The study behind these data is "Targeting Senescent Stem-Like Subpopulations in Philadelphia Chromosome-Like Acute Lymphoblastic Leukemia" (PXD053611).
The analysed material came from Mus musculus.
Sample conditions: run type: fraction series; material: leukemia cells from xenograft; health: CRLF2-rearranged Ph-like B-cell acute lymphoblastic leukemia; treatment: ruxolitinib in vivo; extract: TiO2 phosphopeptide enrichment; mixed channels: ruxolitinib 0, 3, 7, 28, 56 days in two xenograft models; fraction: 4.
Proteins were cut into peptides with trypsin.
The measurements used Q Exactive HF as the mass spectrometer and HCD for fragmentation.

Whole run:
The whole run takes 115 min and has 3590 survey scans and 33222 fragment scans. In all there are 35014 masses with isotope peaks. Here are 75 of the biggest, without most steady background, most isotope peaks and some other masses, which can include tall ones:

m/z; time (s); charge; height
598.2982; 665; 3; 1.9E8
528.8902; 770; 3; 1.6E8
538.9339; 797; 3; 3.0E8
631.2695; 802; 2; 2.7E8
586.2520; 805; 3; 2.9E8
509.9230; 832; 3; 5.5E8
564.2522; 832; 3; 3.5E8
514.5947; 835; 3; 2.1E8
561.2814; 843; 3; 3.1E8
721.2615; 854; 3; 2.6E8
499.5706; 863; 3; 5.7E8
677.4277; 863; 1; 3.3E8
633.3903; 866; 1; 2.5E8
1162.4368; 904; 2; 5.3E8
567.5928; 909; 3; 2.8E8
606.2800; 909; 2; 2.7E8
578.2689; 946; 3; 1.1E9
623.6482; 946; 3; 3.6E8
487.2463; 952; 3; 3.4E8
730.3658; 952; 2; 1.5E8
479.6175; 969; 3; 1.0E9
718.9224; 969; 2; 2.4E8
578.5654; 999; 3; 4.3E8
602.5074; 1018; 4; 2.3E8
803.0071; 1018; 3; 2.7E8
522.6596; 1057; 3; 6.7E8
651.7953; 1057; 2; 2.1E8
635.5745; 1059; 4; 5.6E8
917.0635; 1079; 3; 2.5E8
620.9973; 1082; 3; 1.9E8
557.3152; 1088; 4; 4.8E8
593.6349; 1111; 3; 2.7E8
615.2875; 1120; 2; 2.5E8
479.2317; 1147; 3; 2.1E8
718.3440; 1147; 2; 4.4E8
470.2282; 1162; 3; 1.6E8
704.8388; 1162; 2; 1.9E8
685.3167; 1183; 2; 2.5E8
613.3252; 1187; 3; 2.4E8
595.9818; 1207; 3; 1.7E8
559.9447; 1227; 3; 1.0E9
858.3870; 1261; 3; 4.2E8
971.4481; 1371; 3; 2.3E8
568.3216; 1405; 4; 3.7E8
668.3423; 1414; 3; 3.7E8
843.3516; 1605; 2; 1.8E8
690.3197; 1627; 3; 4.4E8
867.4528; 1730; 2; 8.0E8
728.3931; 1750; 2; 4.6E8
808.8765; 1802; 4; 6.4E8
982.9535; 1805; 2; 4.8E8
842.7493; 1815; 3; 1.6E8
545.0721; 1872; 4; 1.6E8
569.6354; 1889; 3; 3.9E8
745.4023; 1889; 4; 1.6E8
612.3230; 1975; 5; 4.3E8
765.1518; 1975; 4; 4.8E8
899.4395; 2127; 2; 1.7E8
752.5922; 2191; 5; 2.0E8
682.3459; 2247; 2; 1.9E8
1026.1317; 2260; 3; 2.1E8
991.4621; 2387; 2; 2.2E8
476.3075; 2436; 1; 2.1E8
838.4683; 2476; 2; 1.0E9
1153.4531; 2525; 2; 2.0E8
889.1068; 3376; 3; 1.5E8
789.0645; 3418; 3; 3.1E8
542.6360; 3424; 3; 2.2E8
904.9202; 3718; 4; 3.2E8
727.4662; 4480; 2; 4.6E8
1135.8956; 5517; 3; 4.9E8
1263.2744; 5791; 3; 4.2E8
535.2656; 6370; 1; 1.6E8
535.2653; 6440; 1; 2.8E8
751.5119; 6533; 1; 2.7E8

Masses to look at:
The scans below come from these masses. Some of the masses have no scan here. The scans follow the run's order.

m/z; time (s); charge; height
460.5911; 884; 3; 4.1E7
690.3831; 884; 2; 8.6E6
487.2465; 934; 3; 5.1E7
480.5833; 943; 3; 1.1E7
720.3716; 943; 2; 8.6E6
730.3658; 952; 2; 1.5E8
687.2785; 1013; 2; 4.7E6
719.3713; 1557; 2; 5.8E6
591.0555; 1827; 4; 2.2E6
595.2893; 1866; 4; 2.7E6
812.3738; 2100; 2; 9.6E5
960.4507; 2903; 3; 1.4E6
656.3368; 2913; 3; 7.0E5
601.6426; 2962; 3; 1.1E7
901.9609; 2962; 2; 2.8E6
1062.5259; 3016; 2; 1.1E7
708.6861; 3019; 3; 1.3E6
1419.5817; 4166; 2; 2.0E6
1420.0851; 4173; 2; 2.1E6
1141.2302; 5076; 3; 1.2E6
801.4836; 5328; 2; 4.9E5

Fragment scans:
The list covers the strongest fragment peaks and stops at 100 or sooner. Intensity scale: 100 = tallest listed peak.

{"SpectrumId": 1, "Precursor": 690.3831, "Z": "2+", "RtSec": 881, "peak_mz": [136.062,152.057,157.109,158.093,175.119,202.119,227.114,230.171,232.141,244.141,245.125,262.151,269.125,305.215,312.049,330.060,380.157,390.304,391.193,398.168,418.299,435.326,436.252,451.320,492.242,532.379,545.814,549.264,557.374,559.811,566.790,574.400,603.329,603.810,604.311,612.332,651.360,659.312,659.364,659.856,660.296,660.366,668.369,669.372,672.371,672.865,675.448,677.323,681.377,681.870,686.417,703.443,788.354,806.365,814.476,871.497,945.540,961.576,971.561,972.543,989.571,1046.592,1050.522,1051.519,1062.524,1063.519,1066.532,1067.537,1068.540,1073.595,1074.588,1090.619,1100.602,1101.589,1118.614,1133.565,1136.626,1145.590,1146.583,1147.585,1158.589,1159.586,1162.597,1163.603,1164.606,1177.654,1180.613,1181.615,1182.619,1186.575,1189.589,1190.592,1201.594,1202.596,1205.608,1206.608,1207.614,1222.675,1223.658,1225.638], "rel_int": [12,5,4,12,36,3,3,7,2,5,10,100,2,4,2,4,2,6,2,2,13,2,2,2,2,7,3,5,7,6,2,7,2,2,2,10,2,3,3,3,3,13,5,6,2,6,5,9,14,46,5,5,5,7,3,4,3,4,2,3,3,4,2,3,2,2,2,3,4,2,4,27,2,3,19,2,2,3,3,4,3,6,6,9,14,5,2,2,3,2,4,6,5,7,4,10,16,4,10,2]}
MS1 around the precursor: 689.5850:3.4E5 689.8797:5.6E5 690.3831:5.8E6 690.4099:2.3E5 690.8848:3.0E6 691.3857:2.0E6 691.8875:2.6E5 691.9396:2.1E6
Shortlist:
1. [+304.2071]-LREQGTESR, very high, 99%
Marked peaks:
- 175.12: y1
- 262.15: y2
- 391.19: y3
- 492.24: y4
- 549.26: y5
- 677.32: y6
- 806.37: y7
- 418.30: b1
- 574.40: b2
- 703.44: b3
- 989.57: b6
- 1118.61: b7
- 559.81: b7 2+
- 603.33: b8 2+
- 157.11: y1-H2O
- 158.09: y1-NH3
- 244.14: y2-H2O
- 245.13: y2-NH3
- 659.31: y6-H2O
- 660.30: y6-NH3
- 788.35: y7-H2O
- 557.37: b2-NH3
- 686.42: b3-NH3
- 814.48: b4-NH3
- 871.50: b5-NH3
- 436.25: b5-NH3 2+
- 971.56: b6-H2O
- 972.54: b6-NH3
- 1100.60: b7-H2O
- 1101.59: b7-NH3
- 390.30: a1
- 675.45: a3
- 961.58: a6
- 1090.62: a7
- 681.38: precursor-H2O 2+
- 681.87: precursor-NH3 2+
- 305.22: whole tag

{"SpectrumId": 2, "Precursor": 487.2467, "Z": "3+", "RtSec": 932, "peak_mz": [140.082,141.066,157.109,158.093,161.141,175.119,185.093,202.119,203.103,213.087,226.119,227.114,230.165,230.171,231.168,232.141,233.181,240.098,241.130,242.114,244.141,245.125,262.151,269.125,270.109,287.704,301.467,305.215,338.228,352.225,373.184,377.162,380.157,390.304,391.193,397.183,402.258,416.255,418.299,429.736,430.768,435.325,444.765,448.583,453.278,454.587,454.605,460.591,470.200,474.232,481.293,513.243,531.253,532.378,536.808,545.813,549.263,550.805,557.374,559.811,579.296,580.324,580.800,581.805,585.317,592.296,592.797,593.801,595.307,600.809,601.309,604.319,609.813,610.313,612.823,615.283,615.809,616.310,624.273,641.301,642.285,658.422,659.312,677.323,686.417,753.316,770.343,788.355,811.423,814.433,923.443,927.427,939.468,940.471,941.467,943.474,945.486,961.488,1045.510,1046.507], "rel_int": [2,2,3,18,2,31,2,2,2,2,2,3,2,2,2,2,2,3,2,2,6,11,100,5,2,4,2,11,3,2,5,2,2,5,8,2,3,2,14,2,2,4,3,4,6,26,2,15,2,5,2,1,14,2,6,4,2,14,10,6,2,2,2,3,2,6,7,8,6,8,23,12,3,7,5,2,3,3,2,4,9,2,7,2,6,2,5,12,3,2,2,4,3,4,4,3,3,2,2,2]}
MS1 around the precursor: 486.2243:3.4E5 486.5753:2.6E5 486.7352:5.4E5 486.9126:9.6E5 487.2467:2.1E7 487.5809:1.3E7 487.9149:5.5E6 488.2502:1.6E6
Relative to scan 1, this peptide measures about 79.97 Da heavier. Shared peaks include scan 1's b1, y1, y2 and y3.
Shortlist:
1. [+304.2071]-LREQGT[+79.9663]ESR, very high, 98%
Marked peaks:
- 175.12: y1
- 262.15: y2
- 391.19: y3
- 418.30: b1
- 287.70: b2 2+
- 352.23: b3 2+
- 416.26: b4 2+
- 444.77: b5 2+
- 157.11: y1-H2O
- 158.09: y1-NH3
- 244.14: y2-H2O
- 245.13: y2-NH3
- 373.18: y3-H2O
- 474.23: y4-H3PO4
- 531.25: y5-H3PO4
- 659.31: y6-H3PO4
- 788.36: y7-H3PO4
- 557.37: b2-NH3
- 686.42: b3-NH3
- 550.81: b7-H3PO4 2+
- 390.30: a1
- 454.59: precursor-H3PO4 3+
- 305.22: whole tag

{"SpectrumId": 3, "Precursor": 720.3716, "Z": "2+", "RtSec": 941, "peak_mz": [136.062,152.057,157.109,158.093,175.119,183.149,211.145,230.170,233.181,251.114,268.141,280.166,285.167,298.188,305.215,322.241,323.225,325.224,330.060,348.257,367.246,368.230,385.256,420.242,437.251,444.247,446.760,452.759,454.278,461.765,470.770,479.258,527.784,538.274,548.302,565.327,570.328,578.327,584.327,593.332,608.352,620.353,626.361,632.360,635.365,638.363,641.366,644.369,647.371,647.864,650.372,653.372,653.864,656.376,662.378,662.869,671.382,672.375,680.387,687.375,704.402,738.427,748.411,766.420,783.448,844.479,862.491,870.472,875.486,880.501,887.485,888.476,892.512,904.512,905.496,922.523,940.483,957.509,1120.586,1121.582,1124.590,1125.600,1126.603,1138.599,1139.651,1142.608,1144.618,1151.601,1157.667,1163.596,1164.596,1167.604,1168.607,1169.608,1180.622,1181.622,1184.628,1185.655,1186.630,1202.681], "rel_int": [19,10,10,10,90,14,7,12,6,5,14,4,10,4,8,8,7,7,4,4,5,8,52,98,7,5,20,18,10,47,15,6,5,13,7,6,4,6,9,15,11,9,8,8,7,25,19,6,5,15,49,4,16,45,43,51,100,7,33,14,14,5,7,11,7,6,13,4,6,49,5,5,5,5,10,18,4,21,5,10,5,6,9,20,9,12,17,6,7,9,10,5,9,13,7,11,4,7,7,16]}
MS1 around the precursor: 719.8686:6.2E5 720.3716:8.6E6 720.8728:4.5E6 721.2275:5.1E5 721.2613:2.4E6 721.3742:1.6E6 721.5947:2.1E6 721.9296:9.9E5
Shortlist:
1. [+304.2071]-DQRPSS[+79.9663]PIR, very high, 99%
Marked peaks:
- 175.12: y1
- 385.26: y3
- 420.24: b1
- 548.30: b2
- 704.40: b3
- 157.11: y1-H2O
- 158.09: y1-NH3
- 367.25: y3-H2O
- 368.23: y3-NH3
- 454.28: y4-H3PO4
- 638.36: y6-H3PO4
- 922.52: y8-H3PO4
- 461.77: y8-H3PO4 2+
- 687.38: b3-NH3
- 783.45: b4-H2O
- 870.47: b5-H2O
- 957.51: b6-H3PO4
- 479.26: b6-H3PO4 2+
- 527.78: b7-H3PO4 2+
- 584.33: b8-H3PO4 2+
- 671.38: precursor-H3PO4 2+
- 305.22: whole tag

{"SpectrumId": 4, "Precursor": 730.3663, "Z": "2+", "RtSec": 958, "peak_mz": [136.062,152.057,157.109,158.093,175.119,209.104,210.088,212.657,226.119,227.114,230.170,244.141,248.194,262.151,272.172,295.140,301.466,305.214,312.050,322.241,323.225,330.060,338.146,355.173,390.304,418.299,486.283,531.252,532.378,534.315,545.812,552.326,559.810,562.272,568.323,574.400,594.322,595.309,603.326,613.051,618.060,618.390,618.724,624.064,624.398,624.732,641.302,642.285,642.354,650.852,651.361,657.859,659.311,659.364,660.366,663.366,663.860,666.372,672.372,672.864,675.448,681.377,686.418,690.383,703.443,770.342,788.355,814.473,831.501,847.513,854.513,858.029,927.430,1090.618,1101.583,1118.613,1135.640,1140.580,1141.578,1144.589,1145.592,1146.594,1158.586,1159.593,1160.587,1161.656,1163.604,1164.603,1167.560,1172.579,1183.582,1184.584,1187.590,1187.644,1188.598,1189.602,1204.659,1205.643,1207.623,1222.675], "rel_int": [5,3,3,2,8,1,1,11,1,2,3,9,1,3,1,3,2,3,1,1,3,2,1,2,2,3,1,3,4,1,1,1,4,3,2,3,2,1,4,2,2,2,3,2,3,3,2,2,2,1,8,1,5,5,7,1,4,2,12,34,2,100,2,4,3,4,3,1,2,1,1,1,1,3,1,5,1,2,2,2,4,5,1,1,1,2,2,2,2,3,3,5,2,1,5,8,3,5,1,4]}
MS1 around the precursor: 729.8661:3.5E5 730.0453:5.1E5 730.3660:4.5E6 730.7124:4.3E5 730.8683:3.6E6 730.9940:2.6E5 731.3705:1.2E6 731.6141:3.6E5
Compared with scan 1, the neutral mass is about 79.97 Da heavier. The peaks in common include that scan's b1, b2, b3, b7, b7 2+ and y1.
Shortlist:
1. [+304.2071]-LREQGTES[+79.9663]R, very high, 99%
Marked peaks:
- 175.12: y1
- 418.30: b1
- 574.40: b2
- 703.44: b3
- 831.50: b4
- 1118.61: b7
- 559.81: b7 2+
- 157.11: y1-H2O
- 158.09: y1-NH3
- 244.14: y2-H3PO4
- 531.25: y5-H3PO4
- 659.31: y6-H3PO4
- 788.36: y7-H3PO4
- 686.42: b3-NH3
- 814.47: b4-NH3
- 486.28: b6-H2O 2+
- 1101.58: b7-NH3
- 1187.64: b8-H3PO4
- 594.32: b8-H3PO4 2+
- 390.30: a1
- 675.45: a3
- 1090.62: a7
- 681.38: precursor-H3PO4 2+
- 305.21: whole tag

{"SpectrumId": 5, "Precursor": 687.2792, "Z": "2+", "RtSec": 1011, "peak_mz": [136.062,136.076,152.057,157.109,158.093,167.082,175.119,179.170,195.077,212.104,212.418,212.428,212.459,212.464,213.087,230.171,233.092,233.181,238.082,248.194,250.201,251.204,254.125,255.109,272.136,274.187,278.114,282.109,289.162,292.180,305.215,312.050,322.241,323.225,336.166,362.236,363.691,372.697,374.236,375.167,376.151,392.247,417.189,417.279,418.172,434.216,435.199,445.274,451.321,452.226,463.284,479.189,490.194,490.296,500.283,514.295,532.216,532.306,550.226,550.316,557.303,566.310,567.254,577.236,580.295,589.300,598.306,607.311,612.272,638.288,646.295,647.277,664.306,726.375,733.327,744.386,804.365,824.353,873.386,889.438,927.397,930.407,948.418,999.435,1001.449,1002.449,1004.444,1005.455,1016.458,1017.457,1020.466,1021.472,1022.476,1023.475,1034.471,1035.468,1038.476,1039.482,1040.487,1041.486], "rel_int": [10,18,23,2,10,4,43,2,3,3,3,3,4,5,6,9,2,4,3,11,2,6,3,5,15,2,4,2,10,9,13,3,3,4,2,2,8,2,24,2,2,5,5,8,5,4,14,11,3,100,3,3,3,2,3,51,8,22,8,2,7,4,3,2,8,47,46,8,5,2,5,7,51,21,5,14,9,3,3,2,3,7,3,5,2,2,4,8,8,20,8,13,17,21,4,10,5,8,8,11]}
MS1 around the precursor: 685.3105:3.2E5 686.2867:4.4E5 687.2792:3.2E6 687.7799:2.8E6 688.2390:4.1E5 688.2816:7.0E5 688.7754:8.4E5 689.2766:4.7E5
Shortlist:
1. [+304.2071]-GTSGS[+79.9663]ET[+79.9663]NR as its M+1 isotope, very low, 20%
2. [+304.2071]-GTS[+79.9663]GS[+79.9663]ETNR as its M+1 isotope, very low, 10%
3. [+304.2071]-GTS[+79.9663]GSET[+79.9663]NR as its M+1 isotope, very low, 10%
4. something unlisted, low, 60%
Localization is not certain.
Marked peaks under the best match:
- 175.12: y1
- 289.16: y2
- 362.24: b1
- 463.28: b2
- 550.32: b3
- 157.11: y1-H2O
- 158.09: y1-NH3
- 272.14: y2-NH3
- 445.27: b2-H2O
- 532.31: b3-H2O
- 305.22: whole tag

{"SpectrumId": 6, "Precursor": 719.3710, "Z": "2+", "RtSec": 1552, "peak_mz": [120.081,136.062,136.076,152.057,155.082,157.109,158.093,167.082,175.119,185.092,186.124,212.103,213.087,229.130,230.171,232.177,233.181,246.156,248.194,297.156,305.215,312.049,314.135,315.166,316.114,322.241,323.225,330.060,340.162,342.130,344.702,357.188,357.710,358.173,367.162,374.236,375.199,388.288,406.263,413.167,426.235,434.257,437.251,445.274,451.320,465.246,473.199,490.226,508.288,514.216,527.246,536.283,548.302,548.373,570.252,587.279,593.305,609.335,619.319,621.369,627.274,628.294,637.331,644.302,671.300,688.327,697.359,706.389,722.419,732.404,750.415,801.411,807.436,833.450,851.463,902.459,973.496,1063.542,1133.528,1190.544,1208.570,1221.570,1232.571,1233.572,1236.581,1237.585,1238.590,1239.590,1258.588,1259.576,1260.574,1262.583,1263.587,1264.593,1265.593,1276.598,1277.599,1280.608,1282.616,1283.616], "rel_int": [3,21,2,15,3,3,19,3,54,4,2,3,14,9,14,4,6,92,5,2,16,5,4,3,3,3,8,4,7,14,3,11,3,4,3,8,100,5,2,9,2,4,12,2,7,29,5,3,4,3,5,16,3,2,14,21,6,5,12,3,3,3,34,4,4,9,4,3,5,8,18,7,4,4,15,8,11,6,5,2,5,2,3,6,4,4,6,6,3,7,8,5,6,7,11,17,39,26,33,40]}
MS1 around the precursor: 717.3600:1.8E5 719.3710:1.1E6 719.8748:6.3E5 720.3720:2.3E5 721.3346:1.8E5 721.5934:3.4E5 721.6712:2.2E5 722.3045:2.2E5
Shortlist:
1. [+304.2071]-C[+57.0215]ATITPDEAR, very high, 99%
Marked peaks:
- 175.12: y1
- 246.16: y2
- 375.20: y3
- 490.23: y4
- 587.28: y5
- 688.33: y6
- 801.41: y7
- 902.46: y8
- 973.50: y9
- 465.25: b1
- 536.28: b2
- 637.33: b3
- 750.42: b4
- 851.46: b5
- 1063.54: b7
- 157.11: y1-H2O
- 158.09: y1-NH3
- 229.13: y2-NH3
- 357.19: y3-H2O
- 358.17: y3-NH3
- 473.20: y4-NH3
- 570.25: y5-NH3
- 671.30: y6-NH3
- 619.32: b3-H2O
- 732.40: b4-H2O
- 833.45: b5-H2O
- 437.25: a1
- 508.29: a2
- 609.34: a3
- 722.42: a4
- 185.09: PD-CO internal
- 213.09: PD internal
- 314.14: TPD internal
- 316.11: DEA internal
- 342.13: PDE internal
- 413.17: PDEA internal
- 305.22: whole tag

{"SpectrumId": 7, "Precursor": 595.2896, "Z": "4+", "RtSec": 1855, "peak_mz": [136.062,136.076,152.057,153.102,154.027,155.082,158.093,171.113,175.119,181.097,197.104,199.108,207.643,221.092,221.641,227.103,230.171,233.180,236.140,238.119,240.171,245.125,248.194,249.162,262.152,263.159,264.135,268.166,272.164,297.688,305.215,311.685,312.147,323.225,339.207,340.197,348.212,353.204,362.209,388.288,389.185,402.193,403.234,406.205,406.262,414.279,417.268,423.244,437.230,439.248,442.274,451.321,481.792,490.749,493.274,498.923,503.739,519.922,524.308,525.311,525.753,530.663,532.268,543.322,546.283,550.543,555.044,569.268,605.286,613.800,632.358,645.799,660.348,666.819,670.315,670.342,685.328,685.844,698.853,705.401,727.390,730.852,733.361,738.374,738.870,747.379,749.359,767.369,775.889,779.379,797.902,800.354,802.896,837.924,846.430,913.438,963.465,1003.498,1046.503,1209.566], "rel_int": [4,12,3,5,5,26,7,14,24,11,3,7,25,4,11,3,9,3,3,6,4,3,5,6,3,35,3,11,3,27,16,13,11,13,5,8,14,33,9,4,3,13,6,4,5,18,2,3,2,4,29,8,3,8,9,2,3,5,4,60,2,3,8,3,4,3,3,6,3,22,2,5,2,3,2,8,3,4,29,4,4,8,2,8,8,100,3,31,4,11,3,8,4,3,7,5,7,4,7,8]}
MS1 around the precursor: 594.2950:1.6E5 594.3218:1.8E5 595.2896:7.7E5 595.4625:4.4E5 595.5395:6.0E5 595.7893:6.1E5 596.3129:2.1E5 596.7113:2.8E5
Shortlist:
1. [+304.2071]-HT[+79.9663]PTPGIYM[+15.9949]GRPTYGSSR, high, 85%
2. [+304.2071]-HTPT[+79.9663]PGIYM[+15.9949]GRPTYGSSR, very low, 15%
Localization is not certain.
Marked peaks under the best match:
- 175.12: y1
- 262.15: y2
- 406.21: y4
- 569.27: y5
- 670.32: y6
- 767.37: y7
- 490.75: y9 2+
- 645.80: y11 2+
- 730.85: y13 2+
- 779.38: y14 2+
- 519.92: y14 3+
- 442.27: b1
- 221.64: b1 2+
- 312.15: b2 2+
- 158.09: y1-NH3
- 245.13: y2-NH3
- 749.36: y7-H2O
- 963.47: y9-NH3
- 613.80: y11-CH4SO 2+
- 698.85: y13-CH4SO 2+
- 747.38: y14-CH4SO 2+
- 525.31: b2-H3PO4
- 263.16: b2-H3PO4 2+
- 311.69: b3-H3PO4 2+
- 362.21: b4-H3PO4 2+
- 402.19: b4-H2O 2+
- 439.25: b6-H3PO4 2+
- 414.28: a1
- 268.17: PGI internal
- 136.08: imm(Y)
- 305.22: whole tag

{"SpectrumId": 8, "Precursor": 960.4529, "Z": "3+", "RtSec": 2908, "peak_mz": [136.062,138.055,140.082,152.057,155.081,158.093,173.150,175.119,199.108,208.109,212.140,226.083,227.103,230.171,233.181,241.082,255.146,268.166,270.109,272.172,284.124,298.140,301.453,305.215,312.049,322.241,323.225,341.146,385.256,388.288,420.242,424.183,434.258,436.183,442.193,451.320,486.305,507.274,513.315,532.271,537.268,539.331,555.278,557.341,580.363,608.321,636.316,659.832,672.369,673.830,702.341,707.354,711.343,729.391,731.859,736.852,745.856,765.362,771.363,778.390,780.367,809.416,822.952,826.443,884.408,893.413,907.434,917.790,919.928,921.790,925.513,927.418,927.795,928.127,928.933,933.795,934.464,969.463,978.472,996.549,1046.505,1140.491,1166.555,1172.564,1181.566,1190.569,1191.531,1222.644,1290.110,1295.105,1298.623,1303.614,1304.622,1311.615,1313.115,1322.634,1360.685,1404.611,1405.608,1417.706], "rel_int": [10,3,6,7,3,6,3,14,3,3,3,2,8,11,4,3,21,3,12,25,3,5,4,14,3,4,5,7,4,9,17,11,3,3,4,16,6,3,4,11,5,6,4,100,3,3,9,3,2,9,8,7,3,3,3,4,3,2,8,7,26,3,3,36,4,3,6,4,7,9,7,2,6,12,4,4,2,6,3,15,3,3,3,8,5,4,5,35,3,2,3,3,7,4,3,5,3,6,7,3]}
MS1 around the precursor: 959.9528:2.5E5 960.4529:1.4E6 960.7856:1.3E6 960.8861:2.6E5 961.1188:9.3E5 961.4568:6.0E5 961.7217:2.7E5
Shortlist:
1. [+304.2071]-DSEAAERGPEGSS[+79.9663]PEAVPGDATIPR, high, 90%
2. [+304.2071]-DSEAAERGPEGS[+79.9663]SPEAVPGDATIPR, very low, 5%
Localization is not certain.
Marked peaks under the best match:
- 175.12: y1
- 272.17: y2
- 385.26: y3
- 486.31: y4
- 557.34: y5
- 672.37: y6
- 729.39: y7
- 826.44: y8
- 925.51: y9
- 996.55: y10
- 1222.64: y12
- 420.24: b1
- 507.27: b2
- 636.32: b3
- 707.35: b4
- 778.39: b5
- 907.43: b6
- 532.27: b7 2+
- 673.83: b10 2+
- 702.34: b11 2+
- 745.86: b12 2+
- 158.09: y1-NH3
- 255.15: y2-NH3
- 539.33: y5-H2O
- 809.42: y8-NH3
- 1181.57: y24-H3PO4 2+
- 1046.51: b7-NH3
- 736.85: b12-H2O 2+
- 780.37: b13-H3PO4 2+
- 893.41: b15-H3PO4 2+
- 928.93: b16-H3PO4 2+
- 978.47: b17-H3PO4 2+
- 608.32: a3
- 927.80: precursor-H3PO4 3+
- 155.08: GP internal
- 199.11: PE-CO internal
- 227.10: PE internal
- 268.17: AVP internal
- 270.11: PGD internal
- 284.12: GPE internal
- 298.14: PEA internal
- 341.15: GPEG internal
- 442.19: PGDAT internal
- 555.28: PGDATI internal
- 305.22: whole tag
- 928.13: precursor-H3PO4 3+ M+1

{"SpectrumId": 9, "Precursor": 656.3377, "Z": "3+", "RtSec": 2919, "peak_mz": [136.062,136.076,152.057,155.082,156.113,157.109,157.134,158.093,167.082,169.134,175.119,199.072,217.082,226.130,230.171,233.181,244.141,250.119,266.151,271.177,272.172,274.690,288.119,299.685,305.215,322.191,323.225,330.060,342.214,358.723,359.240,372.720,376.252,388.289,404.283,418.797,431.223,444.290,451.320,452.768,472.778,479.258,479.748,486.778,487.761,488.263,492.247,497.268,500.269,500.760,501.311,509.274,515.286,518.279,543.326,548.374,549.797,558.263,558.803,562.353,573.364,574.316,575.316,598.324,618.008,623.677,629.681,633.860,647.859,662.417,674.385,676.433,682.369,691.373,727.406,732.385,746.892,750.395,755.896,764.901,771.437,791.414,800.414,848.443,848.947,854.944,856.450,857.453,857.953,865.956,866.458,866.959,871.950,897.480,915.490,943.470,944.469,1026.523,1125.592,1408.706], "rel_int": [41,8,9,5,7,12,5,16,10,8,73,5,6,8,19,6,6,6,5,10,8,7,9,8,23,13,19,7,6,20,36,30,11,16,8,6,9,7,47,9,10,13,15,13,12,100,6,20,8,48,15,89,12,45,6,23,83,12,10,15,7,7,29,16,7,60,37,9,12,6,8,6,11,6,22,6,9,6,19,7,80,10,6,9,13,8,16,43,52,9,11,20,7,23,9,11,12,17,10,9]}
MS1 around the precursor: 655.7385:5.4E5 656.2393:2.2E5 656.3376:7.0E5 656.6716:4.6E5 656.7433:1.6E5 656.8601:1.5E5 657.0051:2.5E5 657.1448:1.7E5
Shortlist:
1. [+304.2071]-RGPEVEGS[+79.9663]PVSEALR, very high, 99%
Marked peaks:
- 175.12: y1
- 359.24: y3
- 575.32: y5
- 674.39: y6
- 771.44: y7
- 372.72: b4 2+
- 486.78: b6 2+
- 515.29: b7 2+
- 157.11: y1-H2O
- 158.09: y1-NH3
- 271.18: y2-NH3
- 342.21: y3-NH3
- 897.48: y9-H3PO4
- 1026.52: y10-H3PO4
- 1125.59: y11-H3PO4
- 1408.71: y14-H3PO4
- 501.31: b2-NH3
- 299.69: b3-NH3 2+
- 727.41: b4-NH3
- 549.80: b8-H3PO4 2+
- 598.32: b9-H3PO4 2+
- 647.86: b10-H3PO4 2+
- 691.37: b11-H3PO4 2+
- 755.90: b12-H3PO4 2+
- 791.41: b13-H3PO4 2+
- 623.68: precursor-H3PO4 3+
- 288.12: SEA internal
- 305.22: whole tag

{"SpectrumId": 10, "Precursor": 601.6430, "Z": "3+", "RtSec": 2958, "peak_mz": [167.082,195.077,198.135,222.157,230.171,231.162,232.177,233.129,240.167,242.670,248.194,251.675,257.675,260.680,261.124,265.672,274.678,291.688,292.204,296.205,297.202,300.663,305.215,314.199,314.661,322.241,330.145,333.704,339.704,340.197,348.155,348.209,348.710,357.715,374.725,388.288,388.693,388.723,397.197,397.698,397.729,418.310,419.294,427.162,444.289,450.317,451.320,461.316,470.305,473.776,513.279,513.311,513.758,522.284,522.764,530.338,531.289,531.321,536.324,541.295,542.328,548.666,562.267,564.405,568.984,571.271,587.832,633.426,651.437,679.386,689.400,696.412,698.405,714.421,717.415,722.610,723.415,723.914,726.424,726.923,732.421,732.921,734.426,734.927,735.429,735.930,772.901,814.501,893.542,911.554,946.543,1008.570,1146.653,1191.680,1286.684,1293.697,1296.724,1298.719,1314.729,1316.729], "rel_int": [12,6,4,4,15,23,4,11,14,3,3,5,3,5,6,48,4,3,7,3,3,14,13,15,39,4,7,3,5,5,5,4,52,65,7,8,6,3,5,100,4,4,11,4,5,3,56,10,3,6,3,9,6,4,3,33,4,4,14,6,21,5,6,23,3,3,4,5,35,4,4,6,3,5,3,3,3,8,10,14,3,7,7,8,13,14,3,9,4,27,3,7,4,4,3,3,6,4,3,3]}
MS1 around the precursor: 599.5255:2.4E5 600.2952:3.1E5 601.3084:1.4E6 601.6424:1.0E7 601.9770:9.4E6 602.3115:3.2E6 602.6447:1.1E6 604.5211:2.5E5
Shortlist:
1. [+304.2071]-RS[+79.9663]PS[+79.9663]PYSLK[+304.2071], very high, 99%
Marked peaks:
- 451.32: y1
- 564.41: y2
- 651.44: y3
- 814.50: y4
- 911.55: y5
- 461.32: b1
- 231.16: b1 2+
- 314.66: b2 2+
- 633.43: y3-H2O
- 893.54: y5-H2O
- 530.34: b2-H3PO4
- 265.67: b2-H3PO4 2+
- 314.20: b3-H3PO4 2+
- 397.70: b4-H3PO4 2+
- 571.27: b7-H3PO4 2+
- 568.98: precursor-H3PO4 3+
- 233.13: PY-CO internal
- 261.12: PY internal
- 330.15: PYS-H2O internal
- 348.16: PYS internal
- 305.22: whole tag

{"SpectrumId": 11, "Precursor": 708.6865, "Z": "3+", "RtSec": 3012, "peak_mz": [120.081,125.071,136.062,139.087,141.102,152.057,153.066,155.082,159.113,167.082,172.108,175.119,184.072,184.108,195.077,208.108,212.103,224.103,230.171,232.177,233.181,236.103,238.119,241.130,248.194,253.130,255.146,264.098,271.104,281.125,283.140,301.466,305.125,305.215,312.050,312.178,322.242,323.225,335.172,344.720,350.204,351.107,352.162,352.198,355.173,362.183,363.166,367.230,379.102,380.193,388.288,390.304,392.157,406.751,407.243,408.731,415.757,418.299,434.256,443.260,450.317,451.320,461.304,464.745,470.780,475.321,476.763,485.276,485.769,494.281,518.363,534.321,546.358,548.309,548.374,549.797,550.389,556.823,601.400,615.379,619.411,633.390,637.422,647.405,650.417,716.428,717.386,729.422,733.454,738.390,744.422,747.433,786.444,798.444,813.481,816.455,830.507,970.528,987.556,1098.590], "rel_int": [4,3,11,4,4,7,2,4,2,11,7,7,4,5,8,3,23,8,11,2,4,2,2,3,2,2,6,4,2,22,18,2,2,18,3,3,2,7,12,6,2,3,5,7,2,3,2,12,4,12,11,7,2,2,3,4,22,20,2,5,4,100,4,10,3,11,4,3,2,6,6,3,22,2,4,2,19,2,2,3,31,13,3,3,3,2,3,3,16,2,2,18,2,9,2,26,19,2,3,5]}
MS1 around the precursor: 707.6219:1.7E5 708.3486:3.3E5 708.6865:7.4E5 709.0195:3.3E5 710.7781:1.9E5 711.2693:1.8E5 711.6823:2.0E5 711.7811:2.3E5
Shortlist:
1. [+304.2071]-LGASNS[+79.9663]PGQPNS[+79.9663]VK[+304.2071], very high, 99%
Marked peaks:
- 451.32: y1
- 550.39: y2
- 717.39: y3
- 464.75: y5 2+
- 418.30: b1
- 475.32: b2
- 546.36: b3
- 633.39: b4
- 747.43: b5
- 619.41: y3-H3PO4
- 733.45: y4-H3PO4
- 367.23: y4-H3PO4 2+
- 830.51: y5-H3PO4
- 415.76: y5-H3PO4 2+
- 556.82: y8-H3PO4 2+
- 615.38: b4-H2O
- 729.42: b5-H2O
- 816.46: b6-H3PO4
- 970.53: b8-H3PO4
- 1098.59: b9-H3PO4
- 390.30: a1
- 518.36: a3
- 155.08: PG internal
- 184.11: PN-CO internal
- 212.10: PN internal
- 283.14: PGQ internal
- 379.10: NS[+79.9663]P internal
- 380.19: PGQP internal
- 305.22: whole tag

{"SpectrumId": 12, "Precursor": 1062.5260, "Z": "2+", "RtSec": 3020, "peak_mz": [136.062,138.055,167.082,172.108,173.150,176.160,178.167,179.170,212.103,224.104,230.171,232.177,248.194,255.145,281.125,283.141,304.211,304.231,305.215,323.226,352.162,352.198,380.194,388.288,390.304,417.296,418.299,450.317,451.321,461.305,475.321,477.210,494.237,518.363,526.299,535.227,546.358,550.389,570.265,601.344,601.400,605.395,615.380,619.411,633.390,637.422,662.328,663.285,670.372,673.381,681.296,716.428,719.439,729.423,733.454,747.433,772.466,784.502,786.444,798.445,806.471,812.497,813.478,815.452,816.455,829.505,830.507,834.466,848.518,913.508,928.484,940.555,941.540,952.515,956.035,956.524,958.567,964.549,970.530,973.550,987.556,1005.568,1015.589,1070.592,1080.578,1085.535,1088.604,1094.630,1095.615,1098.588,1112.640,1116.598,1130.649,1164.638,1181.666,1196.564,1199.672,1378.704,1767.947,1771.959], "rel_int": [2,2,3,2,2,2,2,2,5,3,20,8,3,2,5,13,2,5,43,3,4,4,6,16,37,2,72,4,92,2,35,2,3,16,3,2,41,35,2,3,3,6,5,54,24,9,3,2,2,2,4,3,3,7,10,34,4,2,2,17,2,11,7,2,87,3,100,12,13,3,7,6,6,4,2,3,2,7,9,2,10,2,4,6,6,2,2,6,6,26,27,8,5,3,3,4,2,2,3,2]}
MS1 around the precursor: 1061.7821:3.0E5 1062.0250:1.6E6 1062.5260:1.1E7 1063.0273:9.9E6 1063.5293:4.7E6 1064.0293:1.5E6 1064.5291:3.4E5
Same neutral mass as scan 11, at another charge and at about the same time. Recurring here: scan 11's b1, b2, b3, b4, b5, y1 and y2.
Shortlist:
1. [+304.2071]-LGASNS[+79.9663]PGQPNS[+79.9663]VK[+304.2071], very high, 99%
Marked peaks:
- 451.32: y1
- 550.39: y2
- 928.48: y5
- 418.30: b1
- 475.32: b2
- 546.36: b3
- 633.39: b4
- 747.43: b5
- 1196.56: b9
- 619.41: y3-H3PO4
- 733.45: y4-H3PO4
- 830.51: y5-H3PO4
- 958.57: y6-H3PO4
- 1015.59: y7-H3PO4
- 1112.64: y8-H3PO4
- 615.38: b4-H2O
- 729.42: b5-H2O
- 816.46: b6-H3PO4
- 913.51: b7-H3PO4
- 970.53: b8-H3PO4
- 1098.59: b9-H3PO4
- 390.30: a1
- 518.36: a3
- 605.40: a4
- 719.44: a5
- 212.10: PN internal
- 283.14: PGQ internal
- 380.19: PGQP internal
- 494.24: PGQPN internal
- 305.22: whole tag

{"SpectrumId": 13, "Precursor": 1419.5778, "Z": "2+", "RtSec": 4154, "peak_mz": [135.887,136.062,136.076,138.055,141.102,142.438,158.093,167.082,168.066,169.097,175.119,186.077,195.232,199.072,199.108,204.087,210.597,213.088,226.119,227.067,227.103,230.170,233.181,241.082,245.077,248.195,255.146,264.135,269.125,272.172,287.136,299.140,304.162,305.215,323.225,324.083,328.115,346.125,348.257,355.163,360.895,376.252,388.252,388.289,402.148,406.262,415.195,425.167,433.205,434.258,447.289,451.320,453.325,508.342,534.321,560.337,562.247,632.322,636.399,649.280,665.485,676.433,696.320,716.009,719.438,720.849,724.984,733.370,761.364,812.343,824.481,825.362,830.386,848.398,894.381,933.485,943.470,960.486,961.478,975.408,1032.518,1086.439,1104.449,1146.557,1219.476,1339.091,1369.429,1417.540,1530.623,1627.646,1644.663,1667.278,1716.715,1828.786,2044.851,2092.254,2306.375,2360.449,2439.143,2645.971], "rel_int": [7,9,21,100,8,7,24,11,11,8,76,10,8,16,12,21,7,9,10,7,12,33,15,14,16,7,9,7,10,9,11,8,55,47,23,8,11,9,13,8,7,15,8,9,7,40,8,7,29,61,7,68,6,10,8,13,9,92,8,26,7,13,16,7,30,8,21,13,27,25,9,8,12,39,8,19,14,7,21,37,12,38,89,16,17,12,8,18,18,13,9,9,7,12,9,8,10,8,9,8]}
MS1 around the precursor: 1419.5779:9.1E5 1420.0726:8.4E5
Shortlist:
1. [+304.2071]-EM[+15.9949]DESLANLS[+79.9663]EDEYYSEEER, high, 95%
Marked peaks:
- 175.12: y1
- 304.16: y2
- 433.21: y3
- 562.25: y4
- 649.28: y5
- 812.34: y6
- 975.41: y7
- 1104.45: y8
- 1219.48: y9
- 434.26: b1
- 696.32: b3
- 825.36: b4
- 158.09: y1-NH3
- 287.14: y2-NH3
- 415.20: y3-H2O
- 1086.44: y8-H2O
- 1417.54: y11-H3PO4
- 1530.62: y12-H3PO4
- 1644.66: y13-H3PO4
- 1828.79: y15-H3PO4
- 2044.85: y17-H3PO4
- 632.32: b3-CH4SO
- 761.36: b4-CH4SO
- 848.40: b5-CH4SO
- 894.38: b5-H2O
- 961.48: b6-CH4SO
- 1032.52: b7-CH4SO
- 1146.56: b8-CH4SO
- 1716.72: b12-H2O
- 406.26: a1
- 328.12: SEE-H2O internal
- 346.13: SEE internal
- 136.08: imm(Y)
- 305.22: whole tag

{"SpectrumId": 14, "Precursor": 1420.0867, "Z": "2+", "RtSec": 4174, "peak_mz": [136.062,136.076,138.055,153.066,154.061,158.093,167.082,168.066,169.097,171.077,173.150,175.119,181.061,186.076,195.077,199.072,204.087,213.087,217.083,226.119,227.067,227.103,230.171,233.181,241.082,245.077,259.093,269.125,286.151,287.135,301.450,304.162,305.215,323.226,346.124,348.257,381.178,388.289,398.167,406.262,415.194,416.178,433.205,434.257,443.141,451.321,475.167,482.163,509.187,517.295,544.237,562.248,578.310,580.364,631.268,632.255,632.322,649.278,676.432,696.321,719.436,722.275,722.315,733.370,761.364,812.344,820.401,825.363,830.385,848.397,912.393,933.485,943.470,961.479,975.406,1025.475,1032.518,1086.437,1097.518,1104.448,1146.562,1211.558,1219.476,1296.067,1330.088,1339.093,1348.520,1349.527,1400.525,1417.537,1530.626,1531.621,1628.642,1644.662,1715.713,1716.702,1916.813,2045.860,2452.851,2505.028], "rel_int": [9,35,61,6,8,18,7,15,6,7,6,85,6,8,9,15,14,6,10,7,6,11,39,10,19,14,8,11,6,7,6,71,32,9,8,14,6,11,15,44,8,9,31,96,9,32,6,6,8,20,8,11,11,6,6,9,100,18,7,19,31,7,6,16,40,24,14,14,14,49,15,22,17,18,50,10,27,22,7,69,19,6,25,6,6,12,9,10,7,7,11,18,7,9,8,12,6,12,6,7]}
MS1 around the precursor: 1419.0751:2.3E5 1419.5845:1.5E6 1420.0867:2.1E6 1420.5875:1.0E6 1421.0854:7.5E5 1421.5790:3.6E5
Shortlist:
1. [+304.2071]-EM[+15.9949]DESLANLS[+79.9663]EDEYYSEEER as its M+1 isotope, high, 95%
Marked peaks:
- 175.12: y1
- 304.16: y2
- 433.21: y3
- 562.25: y4
- 649.28: y5
- 812.34: y6
- 975.41: y7
- 1104.45: y8
- 1219.48: y9
- 1348.52: y10
- 434.26: b1
- 696.32: b3
- 825.36: b4
- 912.39: b5
- 1025.48: b6
- 158.09: y1-NH3
- 286.15: y2-H2O
- 287.14: y2-NH3
- 415.19: y3-H2O
- 416.18: y3-NH3
- 544.24: y4-H2O
- 631.27: y5-H2O
- 632.26: y5-NH3
- 1086.44: y8-H2O
- 1417.54: y11-H3PO4
- 1530.63: y12-H3PO4
- 1644.66: y13-H3PO4
- 1715.71: y14-H3PO4
- 517.30: b2-CH4SO
- 632.32: b3-CH4SO
- 761.36: b4-CH4SO
- 848.40: b5-CH4SO
- 961.48: b6-CH4SO
- 1032.52: b7-CH4SO
- 1146.56: b8-CH4SO
- 1716.70: b12-H2O
- 406.26: a1
- 199.07: ES-H2O internal
- 217.08: ES internal
- 227.07: DE-H2O internal
- 241.08: EE-H2O internal
- 245.08: DE internal
- 259.09: EE internal
- 346.12: SEE internal
- 475.17: SEEE internal
- 509.19: YSEE internal
- 136.08: imm(Y)
- 305.22: whole tag
- 1349.53: y10 M+1
- 1531.62: y12-H3PO4 M+1

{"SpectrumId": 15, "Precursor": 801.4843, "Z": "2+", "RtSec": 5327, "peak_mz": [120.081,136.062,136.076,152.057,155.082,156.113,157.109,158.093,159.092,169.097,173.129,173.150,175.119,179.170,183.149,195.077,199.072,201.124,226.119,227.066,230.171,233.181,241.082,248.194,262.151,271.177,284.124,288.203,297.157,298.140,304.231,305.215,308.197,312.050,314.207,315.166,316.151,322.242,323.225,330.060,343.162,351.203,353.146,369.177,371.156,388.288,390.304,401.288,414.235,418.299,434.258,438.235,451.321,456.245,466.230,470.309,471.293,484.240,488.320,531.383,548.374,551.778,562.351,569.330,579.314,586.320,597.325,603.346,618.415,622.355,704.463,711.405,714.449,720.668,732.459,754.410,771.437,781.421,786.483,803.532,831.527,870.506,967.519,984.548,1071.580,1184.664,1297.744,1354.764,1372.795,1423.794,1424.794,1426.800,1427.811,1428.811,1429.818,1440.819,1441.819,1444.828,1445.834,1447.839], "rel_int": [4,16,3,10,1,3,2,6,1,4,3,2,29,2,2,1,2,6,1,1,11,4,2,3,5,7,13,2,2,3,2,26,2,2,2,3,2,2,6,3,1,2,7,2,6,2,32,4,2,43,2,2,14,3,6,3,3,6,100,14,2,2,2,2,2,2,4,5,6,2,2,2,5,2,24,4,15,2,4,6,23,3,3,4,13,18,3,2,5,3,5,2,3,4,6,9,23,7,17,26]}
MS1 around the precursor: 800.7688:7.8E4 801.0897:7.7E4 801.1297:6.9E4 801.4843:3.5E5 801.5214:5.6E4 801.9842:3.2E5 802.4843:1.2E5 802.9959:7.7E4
Shortlist:
1. [+304.2071]-IISNVPADSLIR, very high, 99%
Marked peaks:
- 175.12: y1
- 288.20: y2
- 401.29: y3
- 488.32: y4
- 603.35: y5
- 771.44: y7
- 870.51: y8
- 984.55: y9
- 1071.58: y10
- 1184.66: y11
- 418.30: b1
- 531.38: b2
- 618.42: b3
- 732.46: b4
- 831.53: b5
- 157.11: y1-H2O
- 158.09: y1-NH3
- 271.18: y2-NH3
- 470.31: y4-H2O
- 471.29: y4-NH3
- 586.32: y5-NH3
- 754.41: y7-NH3
- 967.52: y9-NH3
- 714.45: b4-H2O
- 1297.74: b10-NH3
- 390.30: a1
- 704.46: a4
- 803.53: a5
- 169.10: PA internal
- 173.13: IS-CO internal
- 201.12: IS internal
- 284.12: PAD internal
- 297.16: ISN-H2O internal
- 298.14: DSL-H2O internal
- 314.21: SLI internal
- 315.17: ISN internal
- 316.15: DSL internal
- 371.16: PADS internal
- 414.24: ISNV internal
- 484.24: PADSL internal
- 597.33: PADSLI internal
- 305.22: whole tag

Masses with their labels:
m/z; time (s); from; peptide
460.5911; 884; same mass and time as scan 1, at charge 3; [+304.2071]-LREQGTESR
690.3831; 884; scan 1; [+304.2071]-LREQGTESR
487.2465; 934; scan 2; [+304.2071]-LREQGT[+79.9663]ESR
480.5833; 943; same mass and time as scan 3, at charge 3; [+304.2071]-DQRPSS[+79.9663]PIR
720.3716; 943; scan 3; [+304.2071]-DQRPSS[+79.9663]PIR
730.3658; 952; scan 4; [+304.2071]-LREQGTES[+79.9663]R
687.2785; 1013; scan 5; [+304.2071]-GTSGS[+79.9663]ET[+79.9663]NR as its M+1 isotope (only a guess)
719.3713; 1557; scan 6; [+304.2071]-C[+57.0215]ATITPDEAR
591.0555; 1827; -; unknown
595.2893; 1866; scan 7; [+304.2071]-HT[+79.9663]PTPGIYM[+15.9949]GRPTYGSSR (site uncertain)
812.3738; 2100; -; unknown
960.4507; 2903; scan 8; [+304.2071]-DSEAAERGPEGSS[+79.9663]PEAVPGDATIPR (site uncertain)
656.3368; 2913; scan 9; [+304.2071]-RGPEVEGS[+79.9663]PVSEALR
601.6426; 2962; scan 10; [+304.2071]-RS[+79.9663]PS[+79.9663]PYSLK[+304.2071]
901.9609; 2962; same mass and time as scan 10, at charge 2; [+304.2071]-RS[+79.9663]PS[+79.9663]PYSLK[+304.2071]
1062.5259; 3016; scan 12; [+304.2071]-LGASNS[+79.9663]PGQPNS[+79.9663]VK[+304.2071]
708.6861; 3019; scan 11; [+304.2071]-LGASNS[+79.9663]PGQPNS[+79.9663]VK[+304.2071]
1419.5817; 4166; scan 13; [+304.2071]-EM[+15.9949]DESLANLS[+79.9663]EDEYYSEEER
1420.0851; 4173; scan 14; [+304.2071]-EM[+15.9949]DESLANLS[+79.9663]EDEYYSEEER as its M+1 isotope
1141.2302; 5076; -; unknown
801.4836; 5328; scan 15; [+304.2071]-IISNVPADSLIR